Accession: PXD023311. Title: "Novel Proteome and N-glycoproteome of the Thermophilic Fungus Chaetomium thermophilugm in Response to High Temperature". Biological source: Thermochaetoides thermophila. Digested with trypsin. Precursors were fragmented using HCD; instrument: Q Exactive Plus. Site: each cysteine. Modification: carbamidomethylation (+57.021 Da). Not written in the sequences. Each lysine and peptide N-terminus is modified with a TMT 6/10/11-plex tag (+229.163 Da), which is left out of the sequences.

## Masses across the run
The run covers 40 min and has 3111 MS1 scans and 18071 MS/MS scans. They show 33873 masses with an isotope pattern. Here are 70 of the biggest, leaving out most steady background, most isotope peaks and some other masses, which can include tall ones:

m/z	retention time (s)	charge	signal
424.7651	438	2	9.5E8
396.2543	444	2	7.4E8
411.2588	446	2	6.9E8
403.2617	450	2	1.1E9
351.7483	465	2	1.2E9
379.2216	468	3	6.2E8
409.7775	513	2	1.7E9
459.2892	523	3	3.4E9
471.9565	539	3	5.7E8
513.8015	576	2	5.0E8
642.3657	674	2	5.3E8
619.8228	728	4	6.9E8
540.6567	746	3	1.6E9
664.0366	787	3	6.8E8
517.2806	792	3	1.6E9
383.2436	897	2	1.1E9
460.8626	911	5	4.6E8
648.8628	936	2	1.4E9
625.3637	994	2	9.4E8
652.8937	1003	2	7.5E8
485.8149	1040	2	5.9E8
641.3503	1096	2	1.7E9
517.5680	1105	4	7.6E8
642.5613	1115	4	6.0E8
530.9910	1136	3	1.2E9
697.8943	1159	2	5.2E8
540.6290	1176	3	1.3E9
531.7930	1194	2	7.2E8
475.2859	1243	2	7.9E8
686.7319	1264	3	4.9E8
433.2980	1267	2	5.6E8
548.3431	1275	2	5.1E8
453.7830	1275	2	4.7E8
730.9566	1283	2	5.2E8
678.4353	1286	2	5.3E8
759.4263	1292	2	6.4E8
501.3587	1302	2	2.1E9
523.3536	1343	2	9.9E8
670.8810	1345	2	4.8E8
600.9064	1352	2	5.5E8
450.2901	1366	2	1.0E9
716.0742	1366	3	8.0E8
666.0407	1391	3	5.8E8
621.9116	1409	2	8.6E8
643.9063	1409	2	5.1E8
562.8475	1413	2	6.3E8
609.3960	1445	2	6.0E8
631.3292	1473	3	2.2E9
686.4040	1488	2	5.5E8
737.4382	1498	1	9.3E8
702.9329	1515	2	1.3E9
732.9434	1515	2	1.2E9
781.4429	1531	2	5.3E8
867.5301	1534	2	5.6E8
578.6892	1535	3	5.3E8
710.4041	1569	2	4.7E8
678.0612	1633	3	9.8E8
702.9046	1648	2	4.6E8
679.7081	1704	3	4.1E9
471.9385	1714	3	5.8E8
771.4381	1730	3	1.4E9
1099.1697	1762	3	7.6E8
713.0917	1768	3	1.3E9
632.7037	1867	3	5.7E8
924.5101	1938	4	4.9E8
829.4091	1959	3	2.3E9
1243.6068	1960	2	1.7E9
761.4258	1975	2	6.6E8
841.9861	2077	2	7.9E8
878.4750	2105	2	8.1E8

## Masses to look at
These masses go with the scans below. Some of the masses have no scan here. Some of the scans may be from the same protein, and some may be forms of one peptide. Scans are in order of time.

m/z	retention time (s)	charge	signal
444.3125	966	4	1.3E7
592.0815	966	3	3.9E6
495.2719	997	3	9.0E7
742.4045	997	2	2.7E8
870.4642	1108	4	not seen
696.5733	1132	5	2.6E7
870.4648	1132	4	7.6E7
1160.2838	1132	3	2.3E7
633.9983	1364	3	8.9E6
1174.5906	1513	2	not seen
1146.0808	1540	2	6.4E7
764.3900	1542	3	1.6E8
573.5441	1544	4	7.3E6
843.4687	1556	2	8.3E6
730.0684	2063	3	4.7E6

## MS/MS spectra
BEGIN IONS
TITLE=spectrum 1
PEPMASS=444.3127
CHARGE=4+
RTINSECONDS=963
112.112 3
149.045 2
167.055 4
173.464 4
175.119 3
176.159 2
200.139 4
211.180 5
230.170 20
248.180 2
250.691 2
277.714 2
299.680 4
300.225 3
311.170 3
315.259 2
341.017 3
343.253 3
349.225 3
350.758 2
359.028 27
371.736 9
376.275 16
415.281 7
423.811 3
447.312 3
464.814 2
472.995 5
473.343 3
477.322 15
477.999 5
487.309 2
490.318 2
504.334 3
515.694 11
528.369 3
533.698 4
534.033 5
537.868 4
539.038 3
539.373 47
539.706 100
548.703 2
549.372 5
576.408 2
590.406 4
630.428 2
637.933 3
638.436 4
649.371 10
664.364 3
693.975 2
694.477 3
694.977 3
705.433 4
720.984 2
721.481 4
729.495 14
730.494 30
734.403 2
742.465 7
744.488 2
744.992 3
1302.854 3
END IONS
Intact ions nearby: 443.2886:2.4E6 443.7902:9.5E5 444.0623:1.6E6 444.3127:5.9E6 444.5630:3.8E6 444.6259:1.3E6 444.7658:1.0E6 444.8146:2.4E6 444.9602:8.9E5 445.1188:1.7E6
Sequence: IKEVIKK
How sure: 0.90
Runners-up: none
Protein: Heat shock protein hsp90-like protein (CTHT_0068330, G0SH15, Chaetomium thermophilum)
Assignments: 230.170 (cleaved tag), 376.275 (y1+), 415.281 (b3++), 477.999 (y6+++), 537.868 (y5++), 423.811 (y3++), 473.343 (y4++), 343.253 (b1+), 464.814 (b4++), 315.259 (a1+), 350.758 (b2++)

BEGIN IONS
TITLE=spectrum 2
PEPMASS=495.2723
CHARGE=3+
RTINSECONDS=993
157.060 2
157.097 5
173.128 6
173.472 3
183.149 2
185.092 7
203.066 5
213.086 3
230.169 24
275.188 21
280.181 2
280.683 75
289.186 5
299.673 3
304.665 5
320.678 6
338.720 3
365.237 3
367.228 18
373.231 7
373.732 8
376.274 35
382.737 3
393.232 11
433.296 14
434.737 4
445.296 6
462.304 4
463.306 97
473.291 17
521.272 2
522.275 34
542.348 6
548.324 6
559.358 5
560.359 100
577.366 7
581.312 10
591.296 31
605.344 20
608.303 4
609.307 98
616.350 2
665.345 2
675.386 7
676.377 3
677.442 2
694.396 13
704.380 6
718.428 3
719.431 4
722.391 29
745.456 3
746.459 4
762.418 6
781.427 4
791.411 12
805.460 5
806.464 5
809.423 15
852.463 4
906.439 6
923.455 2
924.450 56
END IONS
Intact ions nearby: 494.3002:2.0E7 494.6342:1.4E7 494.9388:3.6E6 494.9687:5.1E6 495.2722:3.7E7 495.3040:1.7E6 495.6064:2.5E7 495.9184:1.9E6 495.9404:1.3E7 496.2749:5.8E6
Sequence: YESLSDPSK
How sure: 0.99
Runners-up: none
Protein: Heat shock protein hsp90-like protein (CTHT_0068330, G0SH15, Chaetomium thermophilum)
Assignments: 560.359 (y3+), 609.307 (b3+), 463.306 (y2+), 280.683 (y3++), 924.450 (b6+), 376.274 (y1+), 522.275 (b2+), 591.296 (b3-H2O+), 722.391 (b4+), 230.169 (cleaved tag), 809.423 (b5+), 694.396 (a4+), 791.411 (b5-H2O+), 393.232 (b1+), 581.312 (a3+), 675.386 (y4+), 185.092 (internal PS), 906.439 (b6-H2O+), 445.296 (y2-H2O+), 542.348 (y3-H2O+), 762.418 (y5+), 704.380 (b4-H2O+), 157.097 (internal PS-CO), 203.066 (internal SD), 781.427 (a5+), 365.237 (a1+), 213.086 (internal DP)
Probable co-eluting peptide: HPLVSLGDGK (3+, m/z 494.30): 433.296 (y2+), 548.324 (y3+), 577.366 (b3+), 605.344 (y4+), 718.428 (y5+), 805.460 (y6+)

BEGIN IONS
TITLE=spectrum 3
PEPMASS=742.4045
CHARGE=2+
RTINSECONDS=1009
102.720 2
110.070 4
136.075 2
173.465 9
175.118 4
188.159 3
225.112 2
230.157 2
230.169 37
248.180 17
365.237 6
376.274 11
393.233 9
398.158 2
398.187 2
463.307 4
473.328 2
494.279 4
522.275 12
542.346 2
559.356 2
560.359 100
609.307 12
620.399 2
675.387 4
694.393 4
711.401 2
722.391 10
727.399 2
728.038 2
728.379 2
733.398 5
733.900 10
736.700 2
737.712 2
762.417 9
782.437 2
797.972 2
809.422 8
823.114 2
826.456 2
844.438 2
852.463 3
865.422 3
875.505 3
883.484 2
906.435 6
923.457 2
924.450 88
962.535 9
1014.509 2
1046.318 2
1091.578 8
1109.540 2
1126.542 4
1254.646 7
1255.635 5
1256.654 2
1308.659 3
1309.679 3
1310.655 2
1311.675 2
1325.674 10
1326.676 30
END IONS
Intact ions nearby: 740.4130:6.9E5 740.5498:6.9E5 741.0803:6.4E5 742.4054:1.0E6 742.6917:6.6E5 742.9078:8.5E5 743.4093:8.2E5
The same neutral mass as scan 2, at another charge and at about the same time. Shared peaks include that scan's b4+, b5+, b6+, y1+, y2+, y3+, y4+ and y5+.
Sequence: YESLSDPSK
How sure: 0.99
Runners-up: none
Protein: Heat shock protein hsp90-like protein (CTHT_0068330, G0SH15, Chaetomium thermophilum)
Assignments: 560.359 (y3+), 924.450 (b6+), 230.169 (cleaved tag), 522.275 (b2+), 609.307 (b3+), 376.274 (y1+), 722.391 (b4+), 393.233 (b1+), 762.417 (y5+), 962.535 (y7+), 809.422 (b5+), 1091.578 (y8+), 906.435 (b6-H2O+), 365.237 (a1+), 733.398 (precursor-H2O++), 675.387 (y4+), 694.393 (a4+), 494.279 (a2+), 463.307 (y2+), 875.505 (y6+), 136.075 (Imm-Y), 542.346 (y3-H2O+)

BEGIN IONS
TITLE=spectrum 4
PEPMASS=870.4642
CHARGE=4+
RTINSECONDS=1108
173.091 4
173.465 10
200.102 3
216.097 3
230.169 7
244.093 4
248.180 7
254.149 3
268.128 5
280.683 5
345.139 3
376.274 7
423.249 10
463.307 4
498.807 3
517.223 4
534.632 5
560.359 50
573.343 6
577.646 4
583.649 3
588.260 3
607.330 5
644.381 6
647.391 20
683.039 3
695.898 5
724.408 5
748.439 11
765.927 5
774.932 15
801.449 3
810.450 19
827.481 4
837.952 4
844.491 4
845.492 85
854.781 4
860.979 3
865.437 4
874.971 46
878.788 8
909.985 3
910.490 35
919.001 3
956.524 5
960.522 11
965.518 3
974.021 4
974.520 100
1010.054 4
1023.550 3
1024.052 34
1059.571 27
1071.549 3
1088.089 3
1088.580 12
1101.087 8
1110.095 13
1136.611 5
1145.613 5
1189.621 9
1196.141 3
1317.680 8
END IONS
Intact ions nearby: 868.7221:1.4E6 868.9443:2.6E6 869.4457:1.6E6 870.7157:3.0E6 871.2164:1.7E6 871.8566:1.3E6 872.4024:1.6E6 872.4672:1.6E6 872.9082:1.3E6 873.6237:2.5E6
Sequence: TLEAPVRPPAEGTAEAQVATATNEPTSPSK
How sure: 0.99
Runners-up: none
Protein: Dihydrolipoamide acetyltransferase component of pyruvate dehydrogenase complex (CTHT_0009610, G0S0D3, Chaetomium thermophilum)
Assignments: 845.492 (y6+), 560.359 (y3+), 874.971 (b15++), 910.490 (b16++), 1024.052 (b18++), 1059.571 (b19++), 647.391 (y4+), 810.450 (b14++), 774.932 (b13++), 1110.095 (b20++), 1088.580 (y8+), 748.439 (y5+), 423.249 (y6++), 1189.621 (y9+), 1101.087 (b20-H2O++), 1317.680 (b24++), 230.169 (cleaved tag), 376.274 (y1+), 644.381 (b4+), 573.343 (b3+), 695.898 (b11++), 956.524 (y7-H2O+), 1136.611 (b21-H2O++), 765.927 (b13-H2O++), 724.408 (b12++), 280.683 (y3++), 1145.613 (b21++), 463.307 (y2+), 244.093 (internal NE), 827.481 (y6-H2O+), 173.091 (internal TA), 216.097 (internal TN), 200.102 (internal AQ), 345.139 (internal TNE), 1196.141 (b22++), 498.807 (b7++), 1071.549 (y8-NH3+), 801.449 (b14-H2O++), 965.518 (b17-H2O++)

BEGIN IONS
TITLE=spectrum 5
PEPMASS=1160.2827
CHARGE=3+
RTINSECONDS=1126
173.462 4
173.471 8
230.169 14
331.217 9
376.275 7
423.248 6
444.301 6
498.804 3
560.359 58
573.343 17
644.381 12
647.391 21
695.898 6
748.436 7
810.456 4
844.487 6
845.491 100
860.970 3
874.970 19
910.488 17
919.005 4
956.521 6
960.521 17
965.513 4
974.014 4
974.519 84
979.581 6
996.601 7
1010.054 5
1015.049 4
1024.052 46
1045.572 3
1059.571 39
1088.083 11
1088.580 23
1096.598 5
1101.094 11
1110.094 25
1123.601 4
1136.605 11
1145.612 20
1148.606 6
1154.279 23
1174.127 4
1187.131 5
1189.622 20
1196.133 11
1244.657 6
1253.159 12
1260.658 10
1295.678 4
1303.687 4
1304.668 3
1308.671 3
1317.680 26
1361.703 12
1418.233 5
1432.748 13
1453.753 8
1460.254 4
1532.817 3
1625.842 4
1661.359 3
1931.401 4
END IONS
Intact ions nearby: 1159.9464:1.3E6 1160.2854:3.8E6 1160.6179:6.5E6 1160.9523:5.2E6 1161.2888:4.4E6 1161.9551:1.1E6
The same neutral mass as scan 4, in a different charge state and at about the same time. Shared peaks include that scan's y1+, y3+, y4+, y5+, y6+, y6++, y8+ and y9+.
Sequence: TLEAPVRPPAEGTAEAQVATATNEPTSPSK
How sure: 0.99
Runners-up: none
Protein: Dihydrolipoamide acetyltransferase component of pyruvate dehydrogenase complex (CTHT_0009610, G0S0D3, Chaetomium thermophilum)
Assignments: 845.491 (y6+), 560.359 (y3+), 1024.052 (b18++), 1059.571 (b19++), 1317.680 (b24++), 1110.094 (b20++), 1154.279 (precursor-H2O+++), 1088.580 (y8+), 647.391 (y4+), 1189.622 (y9+), 1145.612 (b21++), 874.970 (b15++), 573.343 (b3+), 910.488 (b16++), 230.169 (cleaved tag), 1432.748 (y12+), 644.381 (b4+), 1361.703 (y11+), 1253.159 (b23++), 1101.094 (b20-H2O++), 1136.605 (b21-H2O++), 1196.133 (b22++), 1260.658 (y10+), 331.217 (b1+), 1453.753 (y27++), 376.275 (y1+), 748.436 (y5+), 996.601 (b7+), 695.898 (b11++), 956.521 (y7-H2O+), 423.248 (y6++), 979.581 (b7-NH3+), 444.301 (b2+), 1418.233 (y26++), 1187.131 (b22-H2O++), 965.513 (b17-H2O++), 1015.049 (b18-H2O++), 1460.254 (b27++), 810.456 (b14++), 498.804 (b7++), 1308.671 (b24-H2O++)

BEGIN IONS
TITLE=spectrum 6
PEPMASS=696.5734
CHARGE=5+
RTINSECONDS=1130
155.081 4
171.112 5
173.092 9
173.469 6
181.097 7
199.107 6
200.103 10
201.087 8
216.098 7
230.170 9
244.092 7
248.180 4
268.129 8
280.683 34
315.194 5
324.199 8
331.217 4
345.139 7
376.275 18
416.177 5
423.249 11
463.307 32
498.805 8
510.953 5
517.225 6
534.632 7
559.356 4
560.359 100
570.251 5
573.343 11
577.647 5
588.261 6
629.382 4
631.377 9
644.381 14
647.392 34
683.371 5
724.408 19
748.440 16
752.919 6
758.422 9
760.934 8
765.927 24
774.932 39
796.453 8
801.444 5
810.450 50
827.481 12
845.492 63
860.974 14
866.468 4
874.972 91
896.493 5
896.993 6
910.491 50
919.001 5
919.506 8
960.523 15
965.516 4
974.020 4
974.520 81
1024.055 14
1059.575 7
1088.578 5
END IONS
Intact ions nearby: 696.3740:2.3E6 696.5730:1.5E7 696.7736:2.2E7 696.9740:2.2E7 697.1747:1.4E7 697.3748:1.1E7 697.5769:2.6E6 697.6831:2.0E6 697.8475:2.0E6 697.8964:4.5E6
Same neutral mass as scan 4, in a different charge state and at about the same time. Recurring here: scan 4's y2+, y3+, y3++, y4+, y5+, y6+, y6++ and y8+.
Sequence: TLEAPVRPPAEGTAEAQVATATNEPTSPSK
How sure: 0.98
Runners-up: none
Protein: Dihydrolipoamide acetyltransferase component of pyruvate dehydrogenase complex (CTHT_0009610, G0S0D3, Chaetomium thermophilum)
Assignments: 560.359 (y3+), 874.972 (b15++), 845.492 (y6+), 810.450 (b14++), 910.491 (b16++), 774.932 (b13++), 280.683 (y3++), 647.392 (y4+), 463.307 (y2+), 765.927 (b13-H2O++), 724.408 (b12++), 376.275 (y1+), 748.440 (y5+), 1024.055 (b18++), 644.381 (b4+), 827.481 (y6-H2O+), 423.249 (y6++), 573.343 (b3+), 200.103 (internal AQ), 230.170 (cleaved tag), 631.377 (b10++), 173.092 (internal TA), 498.805 (b7++), 324.199 (y4++), 201.087 (internal EA), 1059.575 (b19++), 216.098 (internal TN), 345.139 (internal TNE), 181.097 (internal PT-H2O), 244.092 (internal NE), 199.107 (internal PT), 171.112 (internal VA), 315.194 (y4-H2O++), 1088.578 (y8+), 801.444 (b14-H2O++), 416.177 (internal ATNE), 155.081 (internal TA-H2O), 331.217 (b1+), 965.516 (b17-H2O++), 629.382 (y4-H2O+)

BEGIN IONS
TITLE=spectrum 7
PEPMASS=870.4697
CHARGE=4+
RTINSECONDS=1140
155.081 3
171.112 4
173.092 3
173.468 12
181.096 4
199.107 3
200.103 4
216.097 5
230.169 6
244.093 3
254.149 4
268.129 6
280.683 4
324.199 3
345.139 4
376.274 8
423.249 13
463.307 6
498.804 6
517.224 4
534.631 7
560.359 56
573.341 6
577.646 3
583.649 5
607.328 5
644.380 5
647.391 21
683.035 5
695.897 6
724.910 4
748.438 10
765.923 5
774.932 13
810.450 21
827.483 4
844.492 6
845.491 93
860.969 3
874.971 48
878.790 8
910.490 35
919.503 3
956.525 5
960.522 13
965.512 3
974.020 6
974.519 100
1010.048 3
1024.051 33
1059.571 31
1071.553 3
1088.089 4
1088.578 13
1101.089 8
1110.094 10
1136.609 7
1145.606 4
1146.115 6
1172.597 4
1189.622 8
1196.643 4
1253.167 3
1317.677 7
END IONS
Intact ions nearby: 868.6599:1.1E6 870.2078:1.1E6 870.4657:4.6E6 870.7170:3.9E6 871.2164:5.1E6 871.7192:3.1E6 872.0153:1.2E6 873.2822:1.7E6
The same neutral mass as scan 6, in a different charge state and at about the same time. The peaks in common include scan 6's y3+, y3++, y4+, y4++, y5+, y6+, y6++ and y8+.
Sequence: TLEAPVRPPAEGTAEAQVATATNEPTSPSK
How sure: 0.90
Runners-up: none
Protein: Dihydrolipoamide acetyltransferase component of pyruvate dehydrogenase complex (CTHT_0009610, G0S0D3, Chaetomium thermophilum)
Assignments: 845.491 (y6+), 560.359 (y3+), 874.971 (b15++), 910.490 (b16++), 1024.051 (b18++), 1059.571 (b19++), 647.391 (y4+), 810.450 (b14++), 1088.578 (y8+), 423.249 (y6++), 774.932 (b13++), 1110.094 (b20++), 748.438 (y5+), 376.274 (y1+), 1101.089 (b20-H2O++), 1189.622 (y9+), 1317.677 (b24++), 1136.609 (b21-H2O++), 695.897 (b11++), 230.169 (cleaved tag), 1146.115 (b21++ M+1), 573.341 (b3+), 463.307 (y2+), 498.804 (b7++), 644.380 (b4+), 956.525 (y7-H2O+), 765.923 (b13-H2O++), 216.097 (internal TN), 345.139 (internal TNE), 827.483 (y6-H2O+), 1172.597 (y9-NH3+), 171.112 (internal VA), 280.683 (y3++), 200.103 (internal AQ), 1145.606 (b21++), 181.096 (internal PT-H2O), 199.107 (internal PT), 1253.167 (b23++), 244.093 (internal NE), 965.512 (b17-H2O++), 173.092 (internal TA), 155.081 (internal TA-H2O), 324.199 (y4++), 1071.553 (y8-NH3+)

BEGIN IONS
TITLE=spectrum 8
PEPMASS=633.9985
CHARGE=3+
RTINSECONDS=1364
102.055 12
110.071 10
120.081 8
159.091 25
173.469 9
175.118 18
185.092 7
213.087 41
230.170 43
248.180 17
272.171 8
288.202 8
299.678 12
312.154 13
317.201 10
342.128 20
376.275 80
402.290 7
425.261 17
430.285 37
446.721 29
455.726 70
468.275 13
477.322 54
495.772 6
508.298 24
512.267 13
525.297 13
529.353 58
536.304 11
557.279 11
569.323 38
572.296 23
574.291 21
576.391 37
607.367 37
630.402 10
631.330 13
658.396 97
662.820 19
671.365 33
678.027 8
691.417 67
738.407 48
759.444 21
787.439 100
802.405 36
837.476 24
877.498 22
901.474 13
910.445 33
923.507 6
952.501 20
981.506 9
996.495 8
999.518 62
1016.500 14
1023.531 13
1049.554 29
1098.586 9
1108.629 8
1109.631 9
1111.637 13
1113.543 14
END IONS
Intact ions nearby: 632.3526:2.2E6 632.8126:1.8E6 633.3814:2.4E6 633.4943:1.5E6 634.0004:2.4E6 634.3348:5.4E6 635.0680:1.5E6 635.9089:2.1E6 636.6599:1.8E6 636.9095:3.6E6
Sequence: SIVEEPDVMVM[Oxidation]HLR
How sure: 0.99
Runners-up: none
Protein: Dihydrolipoamide acetyltransferase component of pyruvate dehydrogenase complex (CTHT_0009610, G0S0D3, Chaetomium thermophilum)
Assignments: 787.439 (b5+), 658.396 (b4+), 999.518 (b7+), 529.353 (b3+), 738.407 (y6-CH4SO+), 230.170 (cleaved tag), 607.367 (y5-CH4SO+), 430.285 (b2+), 802.405 (y6+), 671.365 (y5+), 1049.554 (y9-CH4SO+), 837.476 (y7-CH4SO+), 508.298 (y4-CH4SO+), 572.296 (y4+), 759.444 (a5+), 342.128 (internal EPD), 952.501 (y8-CH4SO+), 175.118 (y1+), 425.261 (y3+), 1113.543 (y9+), 1016.500 (y8+), 901.474 (y7+), 312.154 (internal PDV), 102.055 (Imm-E), 557.279 (y9++), 110.071 (Imm-H), 630.402 (a4+), 317.201 (b1+), 981.506 (b7-H2O+), 1098.586 (b8+), 288.202 (y2+), 402.290 (a2+)
Probable co-eluting peptide: THTPEDLWDVTK (3+, m/z 634.01): 376.275 (y1+), 468.275 (b2+), 477.322 (y2+), 569.323 (b3+), 576.391 (y3+), 691.417 (y4+), 877.498 (y5+), 910.445 (b6+), 1023.531 (b7+)

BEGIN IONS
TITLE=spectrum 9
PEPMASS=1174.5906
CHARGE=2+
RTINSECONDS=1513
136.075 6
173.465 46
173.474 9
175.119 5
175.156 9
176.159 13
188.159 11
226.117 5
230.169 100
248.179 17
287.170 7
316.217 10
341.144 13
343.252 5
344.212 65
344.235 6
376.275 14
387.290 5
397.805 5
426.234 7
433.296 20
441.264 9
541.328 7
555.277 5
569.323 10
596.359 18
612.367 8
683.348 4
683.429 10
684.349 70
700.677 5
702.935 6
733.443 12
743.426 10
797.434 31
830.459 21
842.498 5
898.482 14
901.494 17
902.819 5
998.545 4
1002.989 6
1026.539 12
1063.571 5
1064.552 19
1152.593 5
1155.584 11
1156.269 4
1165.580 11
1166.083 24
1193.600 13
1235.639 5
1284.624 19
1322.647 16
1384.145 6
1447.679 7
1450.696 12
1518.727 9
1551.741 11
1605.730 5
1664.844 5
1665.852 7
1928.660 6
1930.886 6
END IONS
Sequence: no reliable match

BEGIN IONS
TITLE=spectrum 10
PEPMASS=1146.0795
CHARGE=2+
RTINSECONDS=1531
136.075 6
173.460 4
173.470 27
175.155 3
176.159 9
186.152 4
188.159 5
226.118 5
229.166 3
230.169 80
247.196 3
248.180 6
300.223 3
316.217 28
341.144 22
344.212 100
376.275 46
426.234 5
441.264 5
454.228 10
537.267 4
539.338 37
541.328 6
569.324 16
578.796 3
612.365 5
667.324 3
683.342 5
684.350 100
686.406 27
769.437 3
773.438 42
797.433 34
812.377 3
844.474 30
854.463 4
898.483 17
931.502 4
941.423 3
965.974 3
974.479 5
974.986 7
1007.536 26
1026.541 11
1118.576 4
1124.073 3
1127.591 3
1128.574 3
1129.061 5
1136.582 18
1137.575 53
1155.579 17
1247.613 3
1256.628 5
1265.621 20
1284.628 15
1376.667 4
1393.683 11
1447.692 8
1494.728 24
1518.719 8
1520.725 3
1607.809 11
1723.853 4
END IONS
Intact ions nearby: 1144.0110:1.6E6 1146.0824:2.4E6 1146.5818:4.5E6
Sequence: NPQDITQEEYASFYK
How sure: 0.99
Runners-up: none
Protein: Heat shock protein hsp90-like protein (CTHT_0068330, G0SH15, Chaetomium thermophilum)
Assignments: 344.212 (b1+), 684.350 (b4+), 230.169 (cleaved tag), 1137.575 (precursor-NH3++), 376.275 (y1+), 773.438 (y4+), 539.338 (y2+), 797.433 (b5+), 844.474 (y5+), 316.217 (a1+), 686.406 (y3+), 1007.536 (y6+), 1494.728 (y10+), 341.144 (internal PQD), 1265.621 (y8+), 1136.582 (y7+), 898.483 (b6+), 1155.579 (b8+), 569.324 (b3+), 1284.628 (b9+), 1026.541 (b7+), 1607.809 (y11+), 1393.683 (y9+), 454.228 (internal PQDI), 1447.692 (b10+), 1518.719 (b11+), 974.986 (y14++ M+1), 541.328 (a3+), 136.075 (Imm-Y), 974.479 (y14++), 441.264 (b2+), 226.118 (internal PQ), 1256.628 (a9+), 1118.576 (y7-H2O+), 965.974 (y14-NH3++), 1127.591 (a8+), 769.437 (a5+), 1247.613 (y8-H2O+), 667.324 (b4-NH3+)

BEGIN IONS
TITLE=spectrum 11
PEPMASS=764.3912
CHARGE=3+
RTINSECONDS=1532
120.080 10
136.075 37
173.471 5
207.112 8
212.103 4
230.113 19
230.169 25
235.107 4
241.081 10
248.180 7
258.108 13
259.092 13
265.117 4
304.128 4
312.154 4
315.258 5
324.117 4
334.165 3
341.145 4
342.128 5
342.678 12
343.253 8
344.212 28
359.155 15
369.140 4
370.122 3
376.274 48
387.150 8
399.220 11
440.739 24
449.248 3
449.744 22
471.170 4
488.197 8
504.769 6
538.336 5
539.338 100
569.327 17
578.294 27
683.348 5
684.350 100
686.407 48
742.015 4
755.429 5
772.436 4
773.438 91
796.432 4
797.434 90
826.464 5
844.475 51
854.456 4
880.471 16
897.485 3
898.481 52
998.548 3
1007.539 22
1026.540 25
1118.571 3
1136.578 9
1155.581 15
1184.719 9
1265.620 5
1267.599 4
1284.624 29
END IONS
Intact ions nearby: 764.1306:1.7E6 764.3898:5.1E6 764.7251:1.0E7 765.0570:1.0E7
Same neutral mass as scan 10, at another charge and at about the same time. Shared peaks include that scan's y1+, y2+, y3+, y4+, y5+, y6+, y7+ and y8+.
Sequence: NPQDITQEEYASFYK
How sure: 0.99
Runners-up: none
Protein: Heat shock protein hsp90-like protein (CTHT_0068330, G0SH15, Chaetomium thermophilum)
Assignments: 684.350 (b4+), 539.338 (y2+), 773.438 (y4+), 797.434 (b5+), 898.481 (b6+), 844.475 (y5+), 376.274 (y1+), 686.407 (y3+), 136.075 (Imm-Y), 1284.624 (b9+), 344.212 (b1+), 230.169 (cleaved tag), 1026.540 (b7+), 1007.539 (y6+), 230.113 (internal TQ), 569.327 (b3+), 880.471 (b6-H2O+), 1155.581 (b8+), 359.155 (internal TQE), 258.108 (internal QE), 259.092 (internal EE), 241.081 (internal EE-H2O), 120.080 (Imm-F), 1136.578 (y7+), 488.197 (internal TQEE), 207.112 (internal YA-CO), 387.150 (internal QEE), 755.429 (y4-H2O+), 1265.620 (y8+), 826.464 (y5-H2O+), 369.140 (internal QEE-H2O), 341.145 (internal PQD), 235.107 (internal YA), 212.103 (internal TQ-H2O), 1267.599 (b9-NH3+), 1118.571 (y7-H2O+), 998.548 (a7+)

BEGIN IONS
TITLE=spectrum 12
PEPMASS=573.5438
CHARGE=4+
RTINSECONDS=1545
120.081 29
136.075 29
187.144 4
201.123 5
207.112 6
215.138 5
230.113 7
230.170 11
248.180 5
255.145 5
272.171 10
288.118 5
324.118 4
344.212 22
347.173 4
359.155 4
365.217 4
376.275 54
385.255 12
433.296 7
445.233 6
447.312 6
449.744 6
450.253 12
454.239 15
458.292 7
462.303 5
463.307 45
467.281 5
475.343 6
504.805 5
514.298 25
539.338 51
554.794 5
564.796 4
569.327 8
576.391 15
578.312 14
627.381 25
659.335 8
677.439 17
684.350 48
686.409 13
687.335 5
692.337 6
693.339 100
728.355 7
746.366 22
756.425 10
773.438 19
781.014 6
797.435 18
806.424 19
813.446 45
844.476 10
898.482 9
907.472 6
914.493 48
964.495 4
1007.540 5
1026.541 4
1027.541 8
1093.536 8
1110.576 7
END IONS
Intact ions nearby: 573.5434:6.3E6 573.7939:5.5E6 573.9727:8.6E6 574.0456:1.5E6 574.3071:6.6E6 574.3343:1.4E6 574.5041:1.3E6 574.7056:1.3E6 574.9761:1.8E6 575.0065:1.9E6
Same neutral mass as scan 10, at another charge and at about the same time. Shared peaks include that scan's b6+, b7+, y1+, y2+, y3+, y4+, y5+ and y6+.
Sequence: NPQDITQEEYASFYK
How sure: 0.99
Runners-up: none
Protein: Heat shock protein hsp90-like protein (CTHT_0068330, G0SH15, Chaetomium thermophilum)
Assignments: 376.275 (y1+), 539.338 (y2+), 684.350 (b4+), 136.075 (Imm-Y), 120.081 (Imm-F), 344.212 (b1+), 773.438 (y4+), 797.435 (b5+), 686.409 (y3+), 230.170 (cleaved tag), 844.476 (y5+), 898.482 (b6+), 569.327 (b3+), 1007.540 (y6+), 359.155 (internal TQE), 1026.541 (b7+)

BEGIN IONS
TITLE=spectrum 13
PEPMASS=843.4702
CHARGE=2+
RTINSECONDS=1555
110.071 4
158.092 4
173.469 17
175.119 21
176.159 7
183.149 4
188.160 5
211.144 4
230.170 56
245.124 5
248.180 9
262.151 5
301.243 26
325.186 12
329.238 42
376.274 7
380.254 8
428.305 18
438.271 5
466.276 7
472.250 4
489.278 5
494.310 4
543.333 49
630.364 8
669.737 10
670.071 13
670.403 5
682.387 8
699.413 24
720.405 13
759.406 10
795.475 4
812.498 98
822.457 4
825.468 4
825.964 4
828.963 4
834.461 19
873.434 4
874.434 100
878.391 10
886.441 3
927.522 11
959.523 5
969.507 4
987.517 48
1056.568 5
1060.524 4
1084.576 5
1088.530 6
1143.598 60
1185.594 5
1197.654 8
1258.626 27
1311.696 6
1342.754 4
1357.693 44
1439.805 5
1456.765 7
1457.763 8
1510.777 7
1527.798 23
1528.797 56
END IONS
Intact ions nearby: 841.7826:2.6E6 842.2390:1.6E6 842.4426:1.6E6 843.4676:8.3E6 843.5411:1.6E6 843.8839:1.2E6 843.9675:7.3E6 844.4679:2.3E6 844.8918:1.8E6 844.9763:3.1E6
Sequence: VVDSEDLPLNLSR
How sure: 0.90
Runners-up: none
Protein: Heat shock protein hsp90-like protein (CTHT_0068330, G0SH15, Chaetomium thermophilum)
Assignments: 874.434 (b6+), 812.498 (y7+), 1143.598 (y10+), 230.170 (cleaved tag), 543.333 (b3+), 987.517 (b7+), 1357.693 (y12+), 329.238 (b1+), 1258.626 (y11+), 301.243 (a1+), 699.413 (y6+), 175.119 (y1+), 834.461 (precursor-H2O++), 428.305 (b2+), 325.186 (internal PLN), 927.522 (y8+), 759.406 (b5+), 682.387 (y6-NH3+), 630.364 (b4+), 1197.654 (b9+), 1311.696 (b10+), 959.523 (a7+), 1056.568 (y9+), 245.124 (y2-NH3+), 1084.576 (b8+), 438.271 (internal LPLN), 262.151 (y2+), 489.278 (y4+), 795.475 (y7-NH3+), 183.149 (internal LP-CO), 969.507 (b7-H2O+), 158.092 (y1-NH3+), 211.144 (internal LP), 472.250 (y4-NH3+)

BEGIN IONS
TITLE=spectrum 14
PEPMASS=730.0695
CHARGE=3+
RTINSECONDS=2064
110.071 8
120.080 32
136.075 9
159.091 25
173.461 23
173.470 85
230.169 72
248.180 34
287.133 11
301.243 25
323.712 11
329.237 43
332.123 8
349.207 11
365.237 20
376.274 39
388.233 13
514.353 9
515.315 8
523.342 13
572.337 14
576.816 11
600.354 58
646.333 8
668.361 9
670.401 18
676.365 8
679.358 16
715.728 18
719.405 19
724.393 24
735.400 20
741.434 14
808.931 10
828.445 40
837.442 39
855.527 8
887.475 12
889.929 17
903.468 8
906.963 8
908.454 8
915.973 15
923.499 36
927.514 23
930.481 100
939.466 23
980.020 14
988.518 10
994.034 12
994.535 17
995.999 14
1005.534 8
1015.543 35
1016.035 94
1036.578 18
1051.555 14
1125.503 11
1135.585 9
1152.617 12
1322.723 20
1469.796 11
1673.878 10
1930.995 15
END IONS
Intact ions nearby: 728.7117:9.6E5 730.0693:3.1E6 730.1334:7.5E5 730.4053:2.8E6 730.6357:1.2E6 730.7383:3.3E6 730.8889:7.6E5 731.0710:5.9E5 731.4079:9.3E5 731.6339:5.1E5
Sequence: VWGFFGIFTEENRK
How sure: 0.99
Runners-up: none
Protein: Uncharacterized protein (CTHT_0015410, G0S1Z6, Chaetomium thermophilum)
Assignments: 930.481 (y13++), 230.169 (cleaved tag), 329.237 (b1+), 828.445 (y12-H2O++), 376.274 (y1+), 837.442 (y12++), 923.499 (b6+), 120.080 (Imm-F), 159.091 (Imm-W), 301.243 (a1+), 724.393 (precursor-NH3+++), 735.400 (y10++), 1322.723 (y9+), 719.405 (b4+), 1036.578 (b7+), 572.337 (b3+), 388.233 (y4++), 1152.617 (y7+), 887.475 (y5-NH3+), 1469.796 (y10+), 576.816 (y7++), 323.712 (y3++), 1673.878 (y12+), 988.518 (y6-NH3+), 808.931 (y11++), 1135.585 (y7-NH3+), 906.963 (b13++), 515.315 (b2+)

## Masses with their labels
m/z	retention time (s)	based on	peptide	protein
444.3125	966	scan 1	IKEVIKK	Heat shock protein hsp90-like protein (G0SH15)
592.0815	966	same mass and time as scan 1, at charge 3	IKEVIKK	Heat shock protein hsp90-like protein (G0SH15)
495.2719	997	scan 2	YESLSDPSK	Heat shock protein hsp90-like protein (G0SH15)
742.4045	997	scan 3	YESLSDPSK	Heat shock protein hsp90-like protein (G0SH15)
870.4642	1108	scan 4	TLEAPVRPPAEGTAEAQVATATNEPTSPSK	Dihydrolipoamide acetyltransferase component of pyruvate dehydrogenase complex (G0S0D3)
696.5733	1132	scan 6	TLEAPVRPPAEGTAEAQVATATNEPTSPSK	Dihydrolipoamide acetyltransferase component of pyruvate dehydrogenase complex (G0S0D3)
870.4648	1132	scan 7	TLEAPVRPPAEGTAEAQVATATNEPTSPSK	Dihydrolipoamide acetyltransferase component of pyruvate dehydrogenase complex (G0S0D3)
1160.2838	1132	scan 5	TLEAPVRPPAEGTAEAQVATATNEPTSPSK	Dihydrolipoamide acetyltransferase component of pyruvate dehydrogenase complex (G0S0D3)
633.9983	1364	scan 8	SIVEEPDVMVM[Oxidation]HLR	Dihydrolipoamide acetyltransferase component of pyruvate dehydrogenase complex (G0S0D3)
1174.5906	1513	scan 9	unknown	-
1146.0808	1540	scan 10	NPQDITQEEYASFYK	Heat shock protein hsp90-like protein (G0SH15)
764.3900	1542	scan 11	NPQDITQEEYASFYK	Heat shock protein hsp90-like protein (G0SH15)
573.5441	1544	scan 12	NPQDITQEEYASFYK	Heat shock protein hsp90-like protein (G0SH15)
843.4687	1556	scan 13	VVDSEDLPLNLSR	Heat shock protein hsp90-like protein (G0SH15)
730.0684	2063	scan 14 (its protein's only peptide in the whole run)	VWGFFGIFTEENRK	Uncharacterized protein (G0S1Z6) (rests on one peptide)

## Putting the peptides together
- Scans 1, 2, 3, 10, 11, 12 and 13: 4 peptides of Heat shock protein hsp90-like protein (CTHT_0068330, G0SH15, Chaetomium thermophilum). These scans cover residues 48-56, 191-197, 281-295 and 369-381 of its 709 residues.
- Scans 4, 5, 6, 7 and 8: 2 peptides of Dihydrolipoamide acetyltransferase component of pyruvate dehydrogenase complex (CTHT_0009610, G0S0D3, Chaetomium thermophilum). These scans cover residues 153-182 and 499-512 of its 512 residues.